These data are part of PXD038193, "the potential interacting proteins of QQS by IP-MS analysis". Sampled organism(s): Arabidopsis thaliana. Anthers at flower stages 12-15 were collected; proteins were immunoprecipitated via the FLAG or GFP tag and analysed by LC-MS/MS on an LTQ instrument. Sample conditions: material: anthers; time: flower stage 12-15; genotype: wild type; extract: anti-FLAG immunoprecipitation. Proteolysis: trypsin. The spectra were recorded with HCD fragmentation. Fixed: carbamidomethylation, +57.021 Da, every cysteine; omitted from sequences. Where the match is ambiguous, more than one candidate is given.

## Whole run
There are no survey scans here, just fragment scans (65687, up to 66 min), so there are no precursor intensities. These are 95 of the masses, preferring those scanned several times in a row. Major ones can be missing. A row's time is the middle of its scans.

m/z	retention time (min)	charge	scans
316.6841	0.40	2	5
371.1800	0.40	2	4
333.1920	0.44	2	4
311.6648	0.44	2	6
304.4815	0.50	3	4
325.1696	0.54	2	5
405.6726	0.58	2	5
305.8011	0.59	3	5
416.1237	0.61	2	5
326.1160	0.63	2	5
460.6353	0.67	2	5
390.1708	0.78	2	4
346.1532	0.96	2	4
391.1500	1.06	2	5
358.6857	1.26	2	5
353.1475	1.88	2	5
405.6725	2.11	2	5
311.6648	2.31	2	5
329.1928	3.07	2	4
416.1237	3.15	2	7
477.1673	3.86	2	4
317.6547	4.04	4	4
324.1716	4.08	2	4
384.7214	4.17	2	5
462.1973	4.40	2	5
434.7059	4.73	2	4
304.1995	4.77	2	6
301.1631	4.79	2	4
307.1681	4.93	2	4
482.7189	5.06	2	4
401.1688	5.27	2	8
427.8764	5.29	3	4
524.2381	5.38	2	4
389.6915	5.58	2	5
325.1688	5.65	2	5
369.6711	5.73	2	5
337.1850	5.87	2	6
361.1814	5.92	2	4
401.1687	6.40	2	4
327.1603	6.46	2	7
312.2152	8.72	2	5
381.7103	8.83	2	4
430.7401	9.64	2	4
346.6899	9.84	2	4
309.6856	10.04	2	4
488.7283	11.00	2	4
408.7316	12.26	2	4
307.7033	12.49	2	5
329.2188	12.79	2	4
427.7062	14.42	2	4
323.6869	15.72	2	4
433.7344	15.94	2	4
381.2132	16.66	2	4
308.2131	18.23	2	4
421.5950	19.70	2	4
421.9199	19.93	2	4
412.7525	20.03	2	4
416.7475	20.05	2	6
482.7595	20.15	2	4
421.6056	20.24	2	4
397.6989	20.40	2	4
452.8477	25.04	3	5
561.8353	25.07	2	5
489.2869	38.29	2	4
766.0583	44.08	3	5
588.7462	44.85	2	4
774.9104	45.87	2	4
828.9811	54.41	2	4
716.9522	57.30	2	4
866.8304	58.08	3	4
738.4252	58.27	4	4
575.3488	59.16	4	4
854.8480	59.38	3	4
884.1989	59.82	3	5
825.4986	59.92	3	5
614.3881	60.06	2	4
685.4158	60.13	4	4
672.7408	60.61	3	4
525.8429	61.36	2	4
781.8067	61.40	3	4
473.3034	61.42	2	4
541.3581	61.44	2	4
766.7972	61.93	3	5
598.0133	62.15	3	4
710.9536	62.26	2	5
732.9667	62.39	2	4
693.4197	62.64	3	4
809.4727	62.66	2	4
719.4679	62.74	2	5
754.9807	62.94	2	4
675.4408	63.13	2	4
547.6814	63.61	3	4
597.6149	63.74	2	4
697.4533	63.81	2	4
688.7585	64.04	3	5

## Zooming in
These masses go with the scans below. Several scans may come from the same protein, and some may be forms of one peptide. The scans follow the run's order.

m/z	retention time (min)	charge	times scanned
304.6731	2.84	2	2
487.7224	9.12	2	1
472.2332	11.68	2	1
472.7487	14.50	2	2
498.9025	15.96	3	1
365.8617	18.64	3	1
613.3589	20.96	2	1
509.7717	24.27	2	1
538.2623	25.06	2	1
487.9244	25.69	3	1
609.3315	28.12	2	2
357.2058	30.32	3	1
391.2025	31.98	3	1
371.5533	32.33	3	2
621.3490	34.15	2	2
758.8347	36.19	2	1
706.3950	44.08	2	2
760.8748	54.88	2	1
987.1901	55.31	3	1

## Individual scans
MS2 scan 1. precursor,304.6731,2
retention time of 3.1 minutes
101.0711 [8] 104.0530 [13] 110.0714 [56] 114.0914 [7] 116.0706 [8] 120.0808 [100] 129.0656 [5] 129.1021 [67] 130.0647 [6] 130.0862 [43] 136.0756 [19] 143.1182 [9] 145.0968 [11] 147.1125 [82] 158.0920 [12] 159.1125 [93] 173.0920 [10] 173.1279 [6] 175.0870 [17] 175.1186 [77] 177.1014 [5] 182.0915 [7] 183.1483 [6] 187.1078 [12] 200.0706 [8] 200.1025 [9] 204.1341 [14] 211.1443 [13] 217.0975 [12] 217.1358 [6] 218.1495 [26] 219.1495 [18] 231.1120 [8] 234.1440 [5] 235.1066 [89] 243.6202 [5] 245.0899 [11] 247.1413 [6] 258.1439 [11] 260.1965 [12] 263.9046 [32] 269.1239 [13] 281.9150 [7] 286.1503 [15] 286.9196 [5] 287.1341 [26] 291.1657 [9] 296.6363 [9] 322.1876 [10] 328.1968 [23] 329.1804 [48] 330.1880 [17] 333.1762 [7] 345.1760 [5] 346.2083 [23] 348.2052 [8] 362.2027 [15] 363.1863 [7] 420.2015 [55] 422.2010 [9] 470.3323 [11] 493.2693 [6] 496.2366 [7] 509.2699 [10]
Top hit: none found

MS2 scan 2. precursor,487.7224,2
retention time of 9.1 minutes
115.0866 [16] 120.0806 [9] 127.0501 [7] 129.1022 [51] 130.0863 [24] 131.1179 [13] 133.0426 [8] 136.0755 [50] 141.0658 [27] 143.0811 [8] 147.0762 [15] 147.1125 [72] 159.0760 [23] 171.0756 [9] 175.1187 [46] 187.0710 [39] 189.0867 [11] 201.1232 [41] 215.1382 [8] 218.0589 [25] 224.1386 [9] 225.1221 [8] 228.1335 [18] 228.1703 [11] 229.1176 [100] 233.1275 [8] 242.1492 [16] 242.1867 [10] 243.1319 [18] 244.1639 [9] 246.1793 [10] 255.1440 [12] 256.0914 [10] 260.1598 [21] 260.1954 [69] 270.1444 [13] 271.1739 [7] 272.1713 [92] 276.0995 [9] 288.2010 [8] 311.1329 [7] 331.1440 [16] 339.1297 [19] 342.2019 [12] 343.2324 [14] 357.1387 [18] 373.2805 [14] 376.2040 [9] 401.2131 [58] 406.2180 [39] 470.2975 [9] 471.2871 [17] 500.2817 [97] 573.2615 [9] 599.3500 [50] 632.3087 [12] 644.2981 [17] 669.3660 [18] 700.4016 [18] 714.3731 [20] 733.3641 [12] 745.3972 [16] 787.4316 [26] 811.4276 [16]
Top hit: CGIAGDPER, 0.90
Protein: Phospholipase D delta (PLDDELTA, Q9C5Y0)
Ion assignments: 133.0426: a1, 175.1187: y1, 218.0589: b2, 331.1440: b3, 401.2131: y3, 573.2615: y5, 644.2981: y6

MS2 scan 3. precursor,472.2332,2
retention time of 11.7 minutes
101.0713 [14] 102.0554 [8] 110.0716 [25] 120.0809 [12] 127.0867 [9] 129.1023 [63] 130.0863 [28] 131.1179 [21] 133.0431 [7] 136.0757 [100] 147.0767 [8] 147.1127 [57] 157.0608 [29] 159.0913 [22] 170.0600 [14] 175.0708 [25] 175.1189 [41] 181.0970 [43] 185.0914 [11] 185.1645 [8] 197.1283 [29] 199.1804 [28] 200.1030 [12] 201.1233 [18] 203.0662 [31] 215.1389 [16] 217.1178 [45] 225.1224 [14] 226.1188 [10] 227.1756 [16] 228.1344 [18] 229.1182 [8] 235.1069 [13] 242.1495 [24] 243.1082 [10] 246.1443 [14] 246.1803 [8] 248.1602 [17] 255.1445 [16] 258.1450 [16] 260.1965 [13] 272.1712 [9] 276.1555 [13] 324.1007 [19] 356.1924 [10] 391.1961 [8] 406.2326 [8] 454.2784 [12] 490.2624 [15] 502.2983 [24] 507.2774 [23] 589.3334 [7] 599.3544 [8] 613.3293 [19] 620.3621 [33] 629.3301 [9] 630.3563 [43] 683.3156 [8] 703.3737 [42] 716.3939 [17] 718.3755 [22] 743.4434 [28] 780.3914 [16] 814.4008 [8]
Top hit: YCITGTTK, 0.99
Protein: Clustered mitochondria protein (FMT, F4J5S1)
Ion assignments: 129.1023: y1-H2O, 130.0863: y1-NH3, 133.0431: imm. C(cam), 136.0757: imm. Y, 147.1127: y1, 248.1602: y2, 324.1007: b2, 406.2326: y4, 507.2774: y5, 620.3621: y6, 780.3914: y7

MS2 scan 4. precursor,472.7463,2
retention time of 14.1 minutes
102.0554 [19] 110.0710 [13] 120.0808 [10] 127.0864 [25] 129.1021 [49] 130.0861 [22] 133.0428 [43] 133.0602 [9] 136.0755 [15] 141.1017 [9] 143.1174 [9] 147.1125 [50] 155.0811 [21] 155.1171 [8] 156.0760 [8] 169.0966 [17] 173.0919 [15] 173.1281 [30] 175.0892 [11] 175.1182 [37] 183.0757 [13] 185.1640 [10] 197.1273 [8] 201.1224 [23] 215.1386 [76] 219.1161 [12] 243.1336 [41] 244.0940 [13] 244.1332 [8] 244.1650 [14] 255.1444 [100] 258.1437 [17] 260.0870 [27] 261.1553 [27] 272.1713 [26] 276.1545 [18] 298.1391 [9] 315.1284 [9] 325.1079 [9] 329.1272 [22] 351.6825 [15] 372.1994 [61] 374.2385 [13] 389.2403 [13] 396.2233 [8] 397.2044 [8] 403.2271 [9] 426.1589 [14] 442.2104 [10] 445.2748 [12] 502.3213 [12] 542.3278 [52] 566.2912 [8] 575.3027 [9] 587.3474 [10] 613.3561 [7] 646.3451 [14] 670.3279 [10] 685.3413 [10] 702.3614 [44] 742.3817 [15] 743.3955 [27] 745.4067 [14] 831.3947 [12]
Top hit: LECPAINK, 0.99
Protein: Heat shock 70 kDa protein 6, chloroplastic (HSP70-6, Q9STW6)
Ion assignments: 102.0554: imm. E, 129.1021: y1-H2O, 130.0861: y1-NH3, 133.0428: imm. C(cam), 147.1125: y1, 215.1386: a2, 243.1336: b2, 261.1553: y2, 329.1272: int(CPA), 351.6825: y6++, 374.2385: y3, 396.2233: int(PAIN), 442.2104: int(CPAI), 445.2748: y4, 542.3278: y5, 702.3614: y6, 831.3947: y7

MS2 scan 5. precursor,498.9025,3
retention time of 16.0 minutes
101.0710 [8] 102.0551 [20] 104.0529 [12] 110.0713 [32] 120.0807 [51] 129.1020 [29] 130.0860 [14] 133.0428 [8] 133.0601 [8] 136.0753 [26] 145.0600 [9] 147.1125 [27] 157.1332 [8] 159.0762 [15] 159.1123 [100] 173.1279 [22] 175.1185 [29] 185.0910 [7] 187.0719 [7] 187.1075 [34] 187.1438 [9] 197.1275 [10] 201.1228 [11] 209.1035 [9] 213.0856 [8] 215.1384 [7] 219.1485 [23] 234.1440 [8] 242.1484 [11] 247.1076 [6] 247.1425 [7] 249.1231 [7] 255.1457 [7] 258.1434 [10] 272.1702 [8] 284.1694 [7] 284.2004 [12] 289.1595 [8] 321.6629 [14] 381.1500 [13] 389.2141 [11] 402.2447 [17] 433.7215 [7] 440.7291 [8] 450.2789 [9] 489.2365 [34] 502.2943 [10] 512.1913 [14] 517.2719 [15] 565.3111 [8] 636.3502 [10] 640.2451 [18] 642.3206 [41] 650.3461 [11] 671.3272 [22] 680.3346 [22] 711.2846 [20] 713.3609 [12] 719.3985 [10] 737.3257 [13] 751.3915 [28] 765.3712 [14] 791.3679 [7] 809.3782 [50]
Top hit: HAGDMAGAIMQQHK, 0.99
Protein: Clustered mitochondria protein (FMT, F4J5S1)
Ion assignments: 101.0710: imm. Q, 104.0529: imm. M, 110.0713: imm. H, 129.1020: y1-H2O, 130.0860: y1-NH3, 147.1125: y1, 209.1035: b2, 284.1694: y2, 381.1500: b4, 512.1913: b5, 640.2451: b7, 671.3272: y5, 711.2846: b8

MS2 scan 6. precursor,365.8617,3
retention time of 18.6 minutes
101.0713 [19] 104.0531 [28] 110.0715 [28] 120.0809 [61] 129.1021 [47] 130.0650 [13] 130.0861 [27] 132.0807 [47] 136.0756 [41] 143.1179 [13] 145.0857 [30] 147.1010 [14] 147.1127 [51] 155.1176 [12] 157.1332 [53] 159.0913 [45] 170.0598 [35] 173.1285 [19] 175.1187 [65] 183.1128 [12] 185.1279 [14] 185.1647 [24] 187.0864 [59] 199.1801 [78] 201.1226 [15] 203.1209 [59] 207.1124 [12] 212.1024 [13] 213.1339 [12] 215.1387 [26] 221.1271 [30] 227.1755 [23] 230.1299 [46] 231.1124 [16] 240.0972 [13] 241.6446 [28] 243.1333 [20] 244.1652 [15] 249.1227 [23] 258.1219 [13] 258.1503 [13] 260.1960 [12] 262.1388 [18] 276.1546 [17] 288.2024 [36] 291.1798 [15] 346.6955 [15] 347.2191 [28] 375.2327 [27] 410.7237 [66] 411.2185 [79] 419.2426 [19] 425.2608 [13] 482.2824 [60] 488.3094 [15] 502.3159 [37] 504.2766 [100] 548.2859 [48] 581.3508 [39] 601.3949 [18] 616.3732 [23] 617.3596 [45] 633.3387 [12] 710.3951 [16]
Top hit: AWQEVGHLR, 0.99
Protein: hypothetical protein (AT9943_LOCUS3315, A0A7G2E0K4)
Ion assignments: 101.0713: imm. Q, 110.0715: imm. H, 159.0913: imm. W, 175.1187: y1, 213.1339: y3++, 230.1299: a2, 241.6446: y4++, 258.1219: b2, 288.2024: y2, 291.1798: y5++, 346.6955: y6-H2O++, 410.7237: y7-H2O++, 411.2185: y7-NH3++, 425.2608: y3, 482.2824: y4, 548.2859: precursor++, 581.3508: y5, 710.3951: y6

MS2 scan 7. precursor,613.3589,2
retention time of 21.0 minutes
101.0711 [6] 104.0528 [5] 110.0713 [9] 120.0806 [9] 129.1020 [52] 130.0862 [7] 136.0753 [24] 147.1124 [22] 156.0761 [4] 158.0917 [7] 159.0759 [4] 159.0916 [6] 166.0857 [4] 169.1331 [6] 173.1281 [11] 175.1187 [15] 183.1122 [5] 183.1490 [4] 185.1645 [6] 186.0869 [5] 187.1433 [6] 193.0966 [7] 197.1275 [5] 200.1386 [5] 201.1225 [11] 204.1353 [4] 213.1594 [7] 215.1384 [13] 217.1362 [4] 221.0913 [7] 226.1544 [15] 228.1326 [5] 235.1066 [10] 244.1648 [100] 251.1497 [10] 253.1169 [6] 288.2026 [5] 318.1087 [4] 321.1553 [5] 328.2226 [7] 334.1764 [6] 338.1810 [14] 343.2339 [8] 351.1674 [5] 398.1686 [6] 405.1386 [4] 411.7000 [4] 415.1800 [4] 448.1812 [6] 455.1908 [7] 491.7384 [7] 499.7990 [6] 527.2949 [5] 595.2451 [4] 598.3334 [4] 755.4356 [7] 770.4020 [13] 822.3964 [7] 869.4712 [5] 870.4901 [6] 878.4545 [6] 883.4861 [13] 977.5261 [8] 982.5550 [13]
Top hit: AGVKDEGLIVPK, 0.99
Protein: hypothetical protein (AT9943_LOCUS3315, A0A7G2E0K4)
Ion assignments: 101.0711: a2, 129.1020: y1-H2O, 130.0862: y1-NH3, 147.1124: y1, 200.1386: a3, 226.1544: y2-H2O, 228.1326: b3, 244.1648: y2, 343.2339: y3, 415.1800: int(DEGL), 499.7990: y9++, 770.4020: b8, 870.4901: y8, 883.4861: b9, 982.5550: b10

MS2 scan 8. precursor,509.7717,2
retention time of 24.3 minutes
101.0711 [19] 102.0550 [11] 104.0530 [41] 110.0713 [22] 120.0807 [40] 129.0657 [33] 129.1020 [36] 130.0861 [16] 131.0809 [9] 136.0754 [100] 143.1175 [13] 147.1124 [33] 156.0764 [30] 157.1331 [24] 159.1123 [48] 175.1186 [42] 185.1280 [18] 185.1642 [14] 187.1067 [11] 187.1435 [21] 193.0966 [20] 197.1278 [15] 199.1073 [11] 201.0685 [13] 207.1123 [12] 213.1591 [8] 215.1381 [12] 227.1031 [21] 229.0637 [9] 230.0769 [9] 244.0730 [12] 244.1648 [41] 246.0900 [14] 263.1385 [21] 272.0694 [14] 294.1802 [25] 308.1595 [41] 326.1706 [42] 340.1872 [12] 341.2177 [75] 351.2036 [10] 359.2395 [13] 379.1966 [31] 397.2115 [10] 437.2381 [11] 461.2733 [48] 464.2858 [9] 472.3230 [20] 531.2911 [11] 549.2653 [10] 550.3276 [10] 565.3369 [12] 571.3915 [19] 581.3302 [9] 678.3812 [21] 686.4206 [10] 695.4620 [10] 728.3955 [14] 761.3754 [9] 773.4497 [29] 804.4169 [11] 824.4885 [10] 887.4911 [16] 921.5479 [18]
Top hit: MNSDVIAIR, 0.99
Protein: UDP-glycosyltransferase 79B3 (UGT79B3, Q9T081) (or a close relative)
Ion assignments: 104.0530: imm. M, 175.1186: y1, 229.0637: b2-NH3, 246.0900: b2, 359.2395: y3, 472.3230: y4, 571.3915: y5, 686.4206: y6, 773.4497: y7, 887.4911: y8

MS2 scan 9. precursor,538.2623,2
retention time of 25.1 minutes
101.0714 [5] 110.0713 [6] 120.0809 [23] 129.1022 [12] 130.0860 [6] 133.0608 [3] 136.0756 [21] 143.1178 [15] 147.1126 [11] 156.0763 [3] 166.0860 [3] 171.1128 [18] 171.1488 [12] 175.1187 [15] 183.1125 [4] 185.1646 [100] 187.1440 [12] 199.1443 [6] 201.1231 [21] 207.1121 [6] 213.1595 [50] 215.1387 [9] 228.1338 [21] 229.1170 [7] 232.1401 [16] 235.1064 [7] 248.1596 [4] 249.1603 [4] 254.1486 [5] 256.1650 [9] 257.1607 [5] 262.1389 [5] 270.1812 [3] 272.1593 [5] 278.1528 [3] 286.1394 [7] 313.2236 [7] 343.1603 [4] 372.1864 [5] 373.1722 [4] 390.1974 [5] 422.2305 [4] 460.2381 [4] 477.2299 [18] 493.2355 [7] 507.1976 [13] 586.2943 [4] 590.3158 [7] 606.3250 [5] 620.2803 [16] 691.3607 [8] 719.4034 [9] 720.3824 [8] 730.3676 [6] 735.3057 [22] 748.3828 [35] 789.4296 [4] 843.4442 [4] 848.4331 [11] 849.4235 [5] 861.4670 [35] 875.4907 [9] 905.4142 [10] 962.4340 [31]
Top hit: IGGLDLCDGR, 0.50; alternatively LGGIDLCDGR, 0.50
I/L variants: identical fragment masses.
Protein: Phospholipase D delta (PLDDELTA, Q9C5Y0) (or a close relative)
Ion assignments (first sequence): 143.1178: a2, 171.1128: b2, 175.1187: y1, 228.1338: b3, 232.1401: y2, 286.1394: int(GLD), 343.1603: int(GGLD), 507.1976: y4, 620.2803: y5, 735.3057: y6, 905.4142: y8, 962.4340: y9

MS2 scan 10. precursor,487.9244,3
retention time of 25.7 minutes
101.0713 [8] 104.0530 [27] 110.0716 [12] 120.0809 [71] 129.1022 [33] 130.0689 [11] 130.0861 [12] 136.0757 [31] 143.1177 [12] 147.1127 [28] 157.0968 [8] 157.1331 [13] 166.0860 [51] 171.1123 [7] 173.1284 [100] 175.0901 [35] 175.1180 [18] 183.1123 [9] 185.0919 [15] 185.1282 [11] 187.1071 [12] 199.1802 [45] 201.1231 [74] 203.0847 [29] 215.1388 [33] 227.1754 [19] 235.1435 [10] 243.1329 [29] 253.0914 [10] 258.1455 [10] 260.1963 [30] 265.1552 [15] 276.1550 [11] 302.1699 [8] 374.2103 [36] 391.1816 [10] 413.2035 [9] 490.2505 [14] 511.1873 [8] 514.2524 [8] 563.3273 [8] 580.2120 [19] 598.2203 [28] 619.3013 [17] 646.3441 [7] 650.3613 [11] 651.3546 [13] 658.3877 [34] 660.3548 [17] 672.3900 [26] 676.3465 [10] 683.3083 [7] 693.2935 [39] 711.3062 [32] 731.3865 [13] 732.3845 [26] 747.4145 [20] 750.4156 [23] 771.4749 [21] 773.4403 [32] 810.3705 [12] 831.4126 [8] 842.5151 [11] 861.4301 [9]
Top hit: KPVDGFSAGLVDEK, 0.90
Protein: Ubiquitin-conjugating enzyme E2 14 (UBC14, P42747)
Ion assignments: 120.0809: imm. F, 129.1022: y1-H2O, 130.0689: y2-NH3++, 130.0861: y1-NH3, 147.1127: y1, 258.1455: y2-H2O, 276.1550: y2, 302.1699: y5++, 391.1816: y3, 490.2505: y4, 660.3548: y6, 731.3865: precursor++

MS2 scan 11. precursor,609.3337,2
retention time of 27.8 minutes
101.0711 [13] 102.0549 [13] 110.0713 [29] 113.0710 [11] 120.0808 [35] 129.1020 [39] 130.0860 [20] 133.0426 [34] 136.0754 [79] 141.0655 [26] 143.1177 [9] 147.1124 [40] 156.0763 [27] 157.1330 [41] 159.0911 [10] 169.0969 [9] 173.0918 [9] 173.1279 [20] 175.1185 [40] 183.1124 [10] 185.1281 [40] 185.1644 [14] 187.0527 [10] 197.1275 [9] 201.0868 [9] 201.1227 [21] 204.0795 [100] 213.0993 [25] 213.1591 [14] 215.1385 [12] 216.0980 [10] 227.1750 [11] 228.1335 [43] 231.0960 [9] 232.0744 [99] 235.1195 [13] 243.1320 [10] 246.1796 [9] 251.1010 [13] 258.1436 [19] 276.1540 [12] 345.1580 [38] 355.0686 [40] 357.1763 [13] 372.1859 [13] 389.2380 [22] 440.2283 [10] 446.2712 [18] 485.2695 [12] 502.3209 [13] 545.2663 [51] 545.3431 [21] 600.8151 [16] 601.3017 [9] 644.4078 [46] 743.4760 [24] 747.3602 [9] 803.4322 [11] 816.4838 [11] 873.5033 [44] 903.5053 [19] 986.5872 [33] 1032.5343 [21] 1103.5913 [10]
Top hit: CALGSQVILEK, 0.99
Protein: UDP-glycosyltransferase 79B3 (UGT79B3, Q9T081) (or a close relative)
Ion assignments: 101.0711: imm. Q, 102.0549: imm. E, 129.1020: y1-H2O, 130.0860: y1-NH3, 133.0426: a1, 147.1124: y1, 204.0795: a2, 232.0744: b2, 258.1436: y2-H2O, 276.1540: y2, 345.1580: b3, 372.1859: int(GSQV), 389.2380: y3, 502.3209: y4, 600.8151: precursor-NH3++, 816.4838: y7, 873.5033: y8, 986.5872: y9

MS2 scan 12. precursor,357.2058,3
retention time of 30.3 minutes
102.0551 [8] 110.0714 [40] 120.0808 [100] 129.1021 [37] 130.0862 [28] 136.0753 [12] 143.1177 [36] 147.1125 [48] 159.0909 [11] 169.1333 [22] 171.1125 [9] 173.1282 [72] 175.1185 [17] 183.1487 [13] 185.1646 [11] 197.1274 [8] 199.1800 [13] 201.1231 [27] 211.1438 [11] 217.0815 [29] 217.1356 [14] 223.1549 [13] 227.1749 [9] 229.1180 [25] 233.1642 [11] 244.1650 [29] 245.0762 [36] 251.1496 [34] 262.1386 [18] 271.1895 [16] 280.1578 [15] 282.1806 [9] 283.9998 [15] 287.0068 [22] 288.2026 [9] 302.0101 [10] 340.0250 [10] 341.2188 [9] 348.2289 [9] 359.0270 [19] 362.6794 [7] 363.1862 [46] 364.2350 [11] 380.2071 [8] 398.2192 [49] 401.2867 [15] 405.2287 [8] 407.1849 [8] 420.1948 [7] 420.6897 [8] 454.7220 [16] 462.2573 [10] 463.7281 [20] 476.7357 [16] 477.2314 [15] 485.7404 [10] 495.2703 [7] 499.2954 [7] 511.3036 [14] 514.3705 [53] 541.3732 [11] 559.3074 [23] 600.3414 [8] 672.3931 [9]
Top hit: FLHLPVTDK, 0.99
Protein: CBS domain-containing protein CBSCBSPB1 (CBSCBSPB1, Q9FMV3)
Ion assignments: 110.0714: imm. H, 120.0808: imm. F, 129.1021: y1-H2O, 130.0862: y1-NH3, 147.1125: y1, 233.1642: a2, 262.1386: y2, 280.1578: y5++, 363.1862: y3, 364.2350: int(LHL), 380.2071: b3-H2O, 398.2192: b3, 405.2287: y7++, 462.2573: y4, 511.3036: b4, 559.3074: y5, 672.3931: y6

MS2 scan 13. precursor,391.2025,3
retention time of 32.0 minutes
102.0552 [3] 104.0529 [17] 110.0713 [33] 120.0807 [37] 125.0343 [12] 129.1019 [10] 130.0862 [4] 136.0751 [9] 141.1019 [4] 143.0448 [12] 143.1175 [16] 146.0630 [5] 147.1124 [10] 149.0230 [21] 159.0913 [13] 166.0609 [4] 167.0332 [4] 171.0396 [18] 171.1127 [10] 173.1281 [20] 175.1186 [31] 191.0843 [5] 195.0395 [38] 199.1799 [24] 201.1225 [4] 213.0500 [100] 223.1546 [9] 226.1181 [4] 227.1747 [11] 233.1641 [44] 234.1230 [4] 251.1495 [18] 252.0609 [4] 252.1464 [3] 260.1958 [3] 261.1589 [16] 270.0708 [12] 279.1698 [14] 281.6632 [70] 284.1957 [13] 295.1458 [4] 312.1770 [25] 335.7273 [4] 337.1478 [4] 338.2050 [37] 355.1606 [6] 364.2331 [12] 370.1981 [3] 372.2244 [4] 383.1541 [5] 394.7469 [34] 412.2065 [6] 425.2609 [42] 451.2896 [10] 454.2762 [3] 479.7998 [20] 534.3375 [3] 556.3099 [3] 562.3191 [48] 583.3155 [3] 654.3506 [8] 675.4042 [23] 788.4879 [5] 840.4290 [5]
Top hit: MSLWAEHLGK, 0.90
Protein: Phospholipase D delta (PLDDELTA, Q9C5Y0)
Ion assignments: 102.0552: imm. E, 104.0529: imm. M, 110.0713: imm. H, 129.1019: y1-H2O, 130.0862: y1-NH3, 147.1124: y1, 159.0913: imm. W, 191.0843: a2, 412.2065: y7-NH3++, 454.2762: y4, 583.3155: y5, 654.3506: y6, 840.4290: y7

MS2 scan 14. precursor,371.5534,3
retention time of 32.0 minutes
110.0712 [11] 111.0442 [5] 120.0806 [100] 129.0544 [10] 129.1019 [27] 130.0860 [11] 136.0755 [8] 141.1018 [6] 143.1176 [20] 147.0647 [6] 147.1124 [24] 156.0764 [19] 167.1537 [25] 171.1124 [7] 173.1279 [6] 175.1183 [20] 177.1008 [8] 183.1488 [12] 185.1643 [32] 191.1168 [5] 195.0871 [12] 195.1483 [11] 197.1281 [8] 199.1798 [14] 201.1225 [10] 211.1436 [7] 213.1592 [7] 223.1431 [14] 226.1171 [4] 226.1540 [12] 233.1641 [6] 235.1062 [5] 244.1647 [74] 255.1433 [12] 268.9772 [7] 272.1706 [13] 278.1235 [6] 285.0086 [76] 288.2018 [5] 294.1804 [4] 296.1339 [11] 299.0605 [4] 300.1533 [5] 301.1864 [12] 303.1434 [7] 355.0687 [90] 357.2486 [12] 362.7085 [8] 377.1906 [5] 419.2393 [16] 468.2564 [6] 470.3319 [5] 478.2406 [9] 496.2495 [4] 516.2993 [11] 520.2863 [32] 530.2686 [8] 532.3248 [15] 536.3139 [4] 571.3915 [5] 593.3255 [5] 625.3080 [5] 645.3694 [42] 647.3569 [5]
Top hit: GHTVTFLLPK, 0.65; alternatively GHTVTFLIPK, 0.35
I/L variants: identical fragment masses.
Protein: UDP-glycosyltransferase 79B3 (UGT79B3, Q9T081) (or a close relative)
Ion assignments (first sequence): 110.0712: imm. H, 120.0806: imm. F, 129.1019: y1-H2O, 130.0860: y1-NH3, 147.1124: y1, 195.0871: b2, 226.1540: y2-H2O, 244.1647: y2, 278.1235: b3-H2O, 296.1339: b3, 357.2486: y3, 377.1906: b4-H2O, 468.2564: a5, 470.3319: y4, 478.2406: b5-H2O, 496.2495: b5, 625.3080: b6-H2O

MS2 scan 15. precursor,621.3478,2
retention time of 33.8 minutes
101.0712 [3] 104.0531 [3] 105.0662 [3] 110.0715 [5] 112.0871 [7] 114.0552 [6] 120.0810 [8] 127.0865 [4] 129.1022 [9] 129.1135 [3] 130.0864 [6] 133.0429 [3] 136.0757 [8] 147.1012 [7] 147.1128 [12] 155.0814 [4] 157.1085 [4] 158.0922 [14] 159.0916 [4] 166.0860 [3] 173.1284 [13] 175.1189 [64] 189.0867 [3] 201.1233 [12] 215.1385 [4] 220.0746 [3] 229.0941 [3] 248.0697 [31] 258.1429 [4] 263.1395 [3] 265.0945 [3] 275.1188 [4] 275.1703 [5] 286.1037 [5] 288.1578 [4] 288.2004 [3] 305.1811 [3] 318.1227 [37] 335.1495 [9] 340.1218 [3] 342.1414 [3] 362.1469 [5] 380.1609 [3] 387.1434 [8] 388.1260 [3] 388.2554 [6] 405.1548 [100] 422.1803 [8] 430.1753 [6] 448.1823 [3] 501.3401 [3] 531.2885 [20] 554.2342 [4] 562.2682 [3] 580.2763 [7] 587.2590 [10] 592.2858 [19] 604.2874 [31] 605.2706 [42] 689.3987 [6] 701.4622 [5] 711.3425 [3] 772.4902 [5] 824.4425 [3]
Top hit: [Acetyl]-ANNQASLLLQK, 0.90
Protein: Ubiquitin-conjugating enzyme E2 14 (UBC14, P42747)
Ion assignments: 101.0712: imm. Q, 114.0552: b1, 129.1022: y1-H2O, 130.0864: y1-NH3, 147.1128: y1, 258.1429: y2-NH3, 275.1703: y2, 342.1414: b3, 388.2554: y3, 501.3401: y4, 701.4622: y6, 772.4902: y7

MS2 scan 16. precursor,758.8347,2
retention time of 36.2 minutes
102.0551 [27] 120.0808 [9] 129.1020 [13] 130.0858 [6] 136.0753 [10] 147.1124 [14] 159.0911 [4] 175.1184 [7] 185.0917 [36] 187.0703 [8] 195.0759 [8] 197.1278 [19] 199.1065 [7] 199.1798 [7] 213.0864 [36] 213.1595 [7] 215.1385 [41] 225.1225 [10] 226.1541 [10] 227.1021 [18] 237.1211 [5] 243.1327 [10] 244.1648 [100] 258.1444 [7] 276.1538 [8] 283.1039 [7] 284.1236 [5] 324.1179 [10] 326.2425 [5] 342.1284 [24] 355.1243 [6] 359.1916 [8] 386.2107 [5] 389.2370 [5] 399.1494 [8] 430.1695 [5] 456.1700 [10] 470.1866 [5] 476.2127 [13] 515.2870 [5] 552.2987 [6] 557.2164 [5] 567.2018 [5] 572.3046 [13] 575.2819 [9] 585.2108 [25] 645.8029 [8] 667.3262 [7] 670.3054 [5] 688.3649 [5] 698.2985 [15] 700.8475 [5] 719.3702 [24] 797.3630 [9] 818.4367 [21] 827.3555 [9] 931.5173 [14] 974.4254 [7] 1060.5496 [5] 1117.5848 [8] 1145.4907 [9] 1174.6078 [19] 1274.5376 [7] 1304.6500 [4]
Top hit: EIEGNFCDYIEK, 0.99
Protein: UDP-glycosyltransferase 79B3 (UGT79B3, Q9T081) (or a close relative)
Ion assignments: 102.0551: a1, 120.0808: imm. F, 129.1020: y1-H2O, 130.0858: y1-NH3, 136.0753: imm. Y, 147.1124: y1, 215.1385: a2, 225.1225: b2-H2O, 243.1327: b2, 258.1444: y2-H2O, 276.1538: y2, 389.2370: y3, 552.2987: y4, 667.3262: y5, 827.3555: y6, 974.4254: y7, 1145.4907: y9, 1274.5376: y10
Likely co-fragmented peptide: DPEGGEIVFGGVDPK [z=2] - 213.0864: b2, 244.1648: y2, 342.1284: b3, 359.1916: y3, 399.1494: b4, 456.1700: b5, 572.3046: y6, 585.2108: b6, 698.2985: b7, 719.3702: y7, 797.3630: b8, 818.4367: y8, 931.5173: y9, 1117.5848: y11, 1174.6078: y12

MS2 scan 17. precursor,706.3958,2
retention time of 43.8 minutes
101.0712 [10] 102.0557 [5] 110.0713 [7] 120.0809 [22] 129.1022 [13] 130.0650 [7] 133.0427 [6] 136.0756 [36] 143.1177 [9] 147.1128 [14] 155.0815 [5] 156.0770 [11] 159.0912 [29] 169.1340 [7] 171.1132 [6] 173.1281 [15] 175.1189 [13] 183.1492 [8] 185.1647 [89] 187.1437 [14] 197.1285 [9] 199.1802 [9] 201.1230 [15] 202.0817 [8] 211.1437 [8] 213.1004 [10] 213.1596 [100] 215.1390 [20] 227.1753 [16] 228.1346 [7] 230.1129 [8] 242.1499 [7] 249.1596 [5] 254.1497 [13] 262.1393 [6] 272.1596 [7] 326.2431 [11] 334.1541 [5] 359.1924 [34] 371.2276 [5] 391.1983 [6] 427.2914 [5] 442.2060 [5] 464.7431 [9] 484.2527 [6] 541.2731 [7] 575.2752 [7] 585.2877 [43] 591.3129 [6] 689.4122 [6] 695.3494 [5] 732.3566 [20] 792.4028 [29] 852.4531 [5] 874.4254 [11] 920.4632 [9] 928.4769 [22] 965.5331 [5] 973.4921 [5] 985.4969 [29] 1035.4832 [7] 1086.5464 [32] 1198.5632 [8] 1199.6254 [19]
Top hit: VLLTGPVFPEPDK, 0.99
Protein: UDP-glycosyltransferase 79B3 (UGT79B3, Q9T081) (or a close relative)
Ion assignments: 102.0557: imm. E, 120.0809: imm. F, 129.1022: y1-H2O, 147.1128: y1, 155.0815: int(GP), 169.1340: int(PV-CO), 185.1647: a2, 187.1437: int(LT-CO), 197.1285: int(PV), 199.1802: int(LL-CO), 213.1596: b2, 215.1390: int(LT), 227.1753: int(LL), 254.1497: int(GPV), 262.1393: y2, 272.1596: int(LTG), 326.2431: b3, 359.1924: y3, 427.2914: b4, 464.7431: y8++, 484.2527: y9-H2O++, 585.2877: y5, 591.3129: y11-H2O++, 732.3566: y6, 928.4769: y8, 985.4969: y9, 1086.5464: y10, 1199.6254: y11

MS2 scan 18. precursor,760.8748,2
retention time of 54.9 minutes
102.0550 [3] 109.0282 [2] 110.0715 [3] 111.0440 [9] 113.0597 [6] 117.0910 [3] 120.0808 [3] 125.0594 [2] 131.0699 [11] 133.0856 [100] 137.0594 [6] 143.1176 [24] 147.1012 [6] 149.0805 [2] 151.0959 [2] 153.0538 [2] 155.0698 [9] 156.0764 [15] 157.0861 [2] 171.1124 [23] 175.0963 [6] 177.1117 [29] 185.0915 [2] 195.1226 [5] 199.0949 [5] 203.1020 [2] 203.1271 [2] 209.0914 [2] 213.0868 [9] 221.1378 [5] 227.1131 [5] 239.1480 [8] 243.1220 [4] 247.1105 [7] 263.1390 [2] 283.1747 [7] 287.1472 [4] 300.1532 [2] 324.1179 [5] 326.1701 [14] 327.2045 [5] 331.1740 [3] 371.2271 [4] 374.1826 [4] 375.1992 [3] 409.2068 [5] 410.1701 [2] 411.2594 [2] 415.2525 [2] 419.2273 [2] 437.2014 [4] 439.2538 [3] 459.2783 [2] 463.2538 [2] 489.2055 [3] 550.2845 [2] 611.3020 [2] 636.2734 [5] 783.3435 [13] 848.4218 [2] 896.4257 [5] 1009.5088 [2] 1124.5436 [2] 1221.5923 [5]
Top hit: AVEPDLIFFDFAH, 0.99
Protein: UDP-glycosyltransferase 79B3 (UGT79B3, Q9T081) (or a close relative)
Ion assignments: 102.0550: imm. E, 110.0715: imm. H, 120.0808: imm. F, 143.1176: a2, 156.0764: y1, 171.1124: b2, 227.1131: y2, 300.1532: b3, 326.1701: int(VEP), 374.1826: y3, 410.1701: int(FFD), 439.2538: int(PDLI), 489.2055: y4, 611.3020: y10++, 636.2734: y5, 783.3435: y6, 896.4257: y7, 1009.5088: y8, 1124.5436: y9, 1221.5923: y10

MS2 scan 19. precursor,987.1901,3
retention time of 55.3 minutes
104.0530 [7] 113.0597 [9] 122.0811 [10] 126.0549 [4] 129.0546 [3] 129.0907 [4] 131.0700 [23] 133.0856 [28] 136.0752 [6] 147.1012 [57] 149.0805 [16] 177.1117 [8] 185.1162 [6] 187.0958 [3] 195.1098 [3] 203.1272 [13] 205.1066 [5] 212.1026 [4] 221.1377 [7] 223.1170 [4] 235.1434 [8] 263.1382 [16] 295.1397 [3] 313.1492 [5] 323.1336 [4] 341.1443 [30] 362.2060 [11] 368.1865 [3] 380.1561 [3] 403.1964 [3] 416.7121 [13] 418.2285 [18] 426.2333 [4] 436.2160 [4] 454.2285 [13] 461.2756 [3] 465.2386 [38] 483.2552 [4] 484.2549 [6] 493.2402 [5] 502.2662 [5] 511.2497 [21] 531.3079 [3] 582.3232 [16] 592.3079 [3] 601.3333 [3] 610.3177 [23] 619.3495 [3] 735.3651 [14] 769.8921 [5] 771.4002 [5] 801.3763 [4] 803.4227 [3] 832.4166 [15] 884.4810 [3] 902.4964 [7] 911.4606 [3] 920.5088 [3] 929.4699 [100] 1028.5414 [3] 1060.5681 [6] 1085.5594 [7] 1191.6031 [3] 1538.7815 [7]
Top hit: YVVVSASTIASMLVPGGELGVPPPGYPSSK, 0.90
Protein: UDP-glycosyltransferase 79B3 (UGT79B3, Q9T081) (or a close relative)
Ion assignments: 104.0530: imm. M, 136.0752: imm. Y, 212.1026: int(PGG), 235.1434: a2, 263.1382: b2, 341.1443: int(PGGE), 362.2060: b3, 368.1865: y7++, 416.7121: y8++, 418.2285: y4, 454.2285: int(PGGEL), 461.2756: b4, 465.2386: y9++, 511.2497: int(PGGELG), 601.3333: b6-H2O, 619.3495: b6, 735.3651: y7, 769.8921: y16++, 832.4166: y8, 902.4964: b9-H2O, 911.4606: y9-H2O, 920.5088: b9, 929.4699: y9, 1028.5414: y10, 1060.5681: b11-H2O, 1085.5594: y11, 1191.6031: b12-H2O, 1538.7815: y16

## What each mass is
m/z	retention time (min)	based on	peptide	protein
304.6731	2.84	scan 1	unknown	-
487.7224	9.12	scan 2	CGIAGDPER	PLDDELTA
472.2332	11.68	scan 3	YCITGTTK	FMT
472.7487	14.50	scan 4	LECPAINK	HSP70-6
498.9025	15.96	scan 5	HAGDMAGAIMQQHK	FMT
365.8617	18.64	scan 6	AWQEVGHLR	hypothetical protein (A0A7G2E0K4)
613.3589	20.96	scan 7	AGVKDEGLIVPK	hypothetical protein (A0A7G2E0K4)
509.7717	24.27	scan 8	MNSDVIAIR	UGT79B3 (or a close relative)
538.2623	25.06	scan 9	IGGLDLCDGR (I or L uncertain)	PLDDELTA (or a close relative)
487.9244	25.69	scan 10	KPVDGFSAGLVDEK	UBC14
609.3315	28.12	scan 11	CALGSQVILEK	UGT79B3 (or a close relative)
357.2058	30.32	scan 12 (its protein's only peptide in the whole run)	FLHLPVTDK	CBSCBSPB1 (rests on one peptide)
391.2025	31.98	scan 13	MSLWAEHLGK	PLDDELTA
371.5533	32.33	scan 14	GHTVTFLLPK (I or L uncertain)	UGT79B3 (or a close relative)
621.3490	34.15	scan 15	[Acetyl]-ANNQASLLLQK	UBC14
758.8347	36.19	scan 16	EIEGNFCDYIEK	UGT79B3 (or a close relative)
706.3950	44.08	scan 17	VLLTGPVFPEPDK	UGT79B3 (or a close relative)
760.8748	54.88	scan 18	AVEPDLIFFDFAH	UGT79B3 (or a close relative)
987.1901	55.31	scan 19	YVVVSASTIASMLVPGGELGVPPPGYPSSK	UGT79B3 (or a close relative)

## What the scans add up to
- Scans 2, 9 and 13: 3 peptides of Phospholipase D delta (PLDDELTA, Q9C5Y0). These scans cover residues 187-195, 394-403 and 776-785 of its 868 residues. 1 of the peptides could also come from a close relative.
- Scans 3 and 5: 2 peptides of Clustered mitochondria protein (FMT, F4J5S1). These scans cover residues 304-311 and 1079-1092 of its 1407 residues.
- Scans 6 and 7: 2 peptides of hypothetical protein (AT9943_LOCUS3315, A0A7G2E0K4). These scans cover residues 104-112 and 243-254 of its 319 residues.
- Scans 8, 11, 14, 16, 17, 18 and 19: 7 peptides of UDP-glycosyltransferase 79B3 (UGT79B3, Q9T081). These scans cover residues 33-42, 106-118, 134-163, 198-206, 210-221, 227-239 and 262-272 of its 453 residues. Each could also come from a close relative.
- Scans 10 and 15: 2 peptides of Ubiquitin-conjugating enzyme E2 14 (UBC14, P42747). These scans cover residues 2-12 and 20-33 of its 167 residues.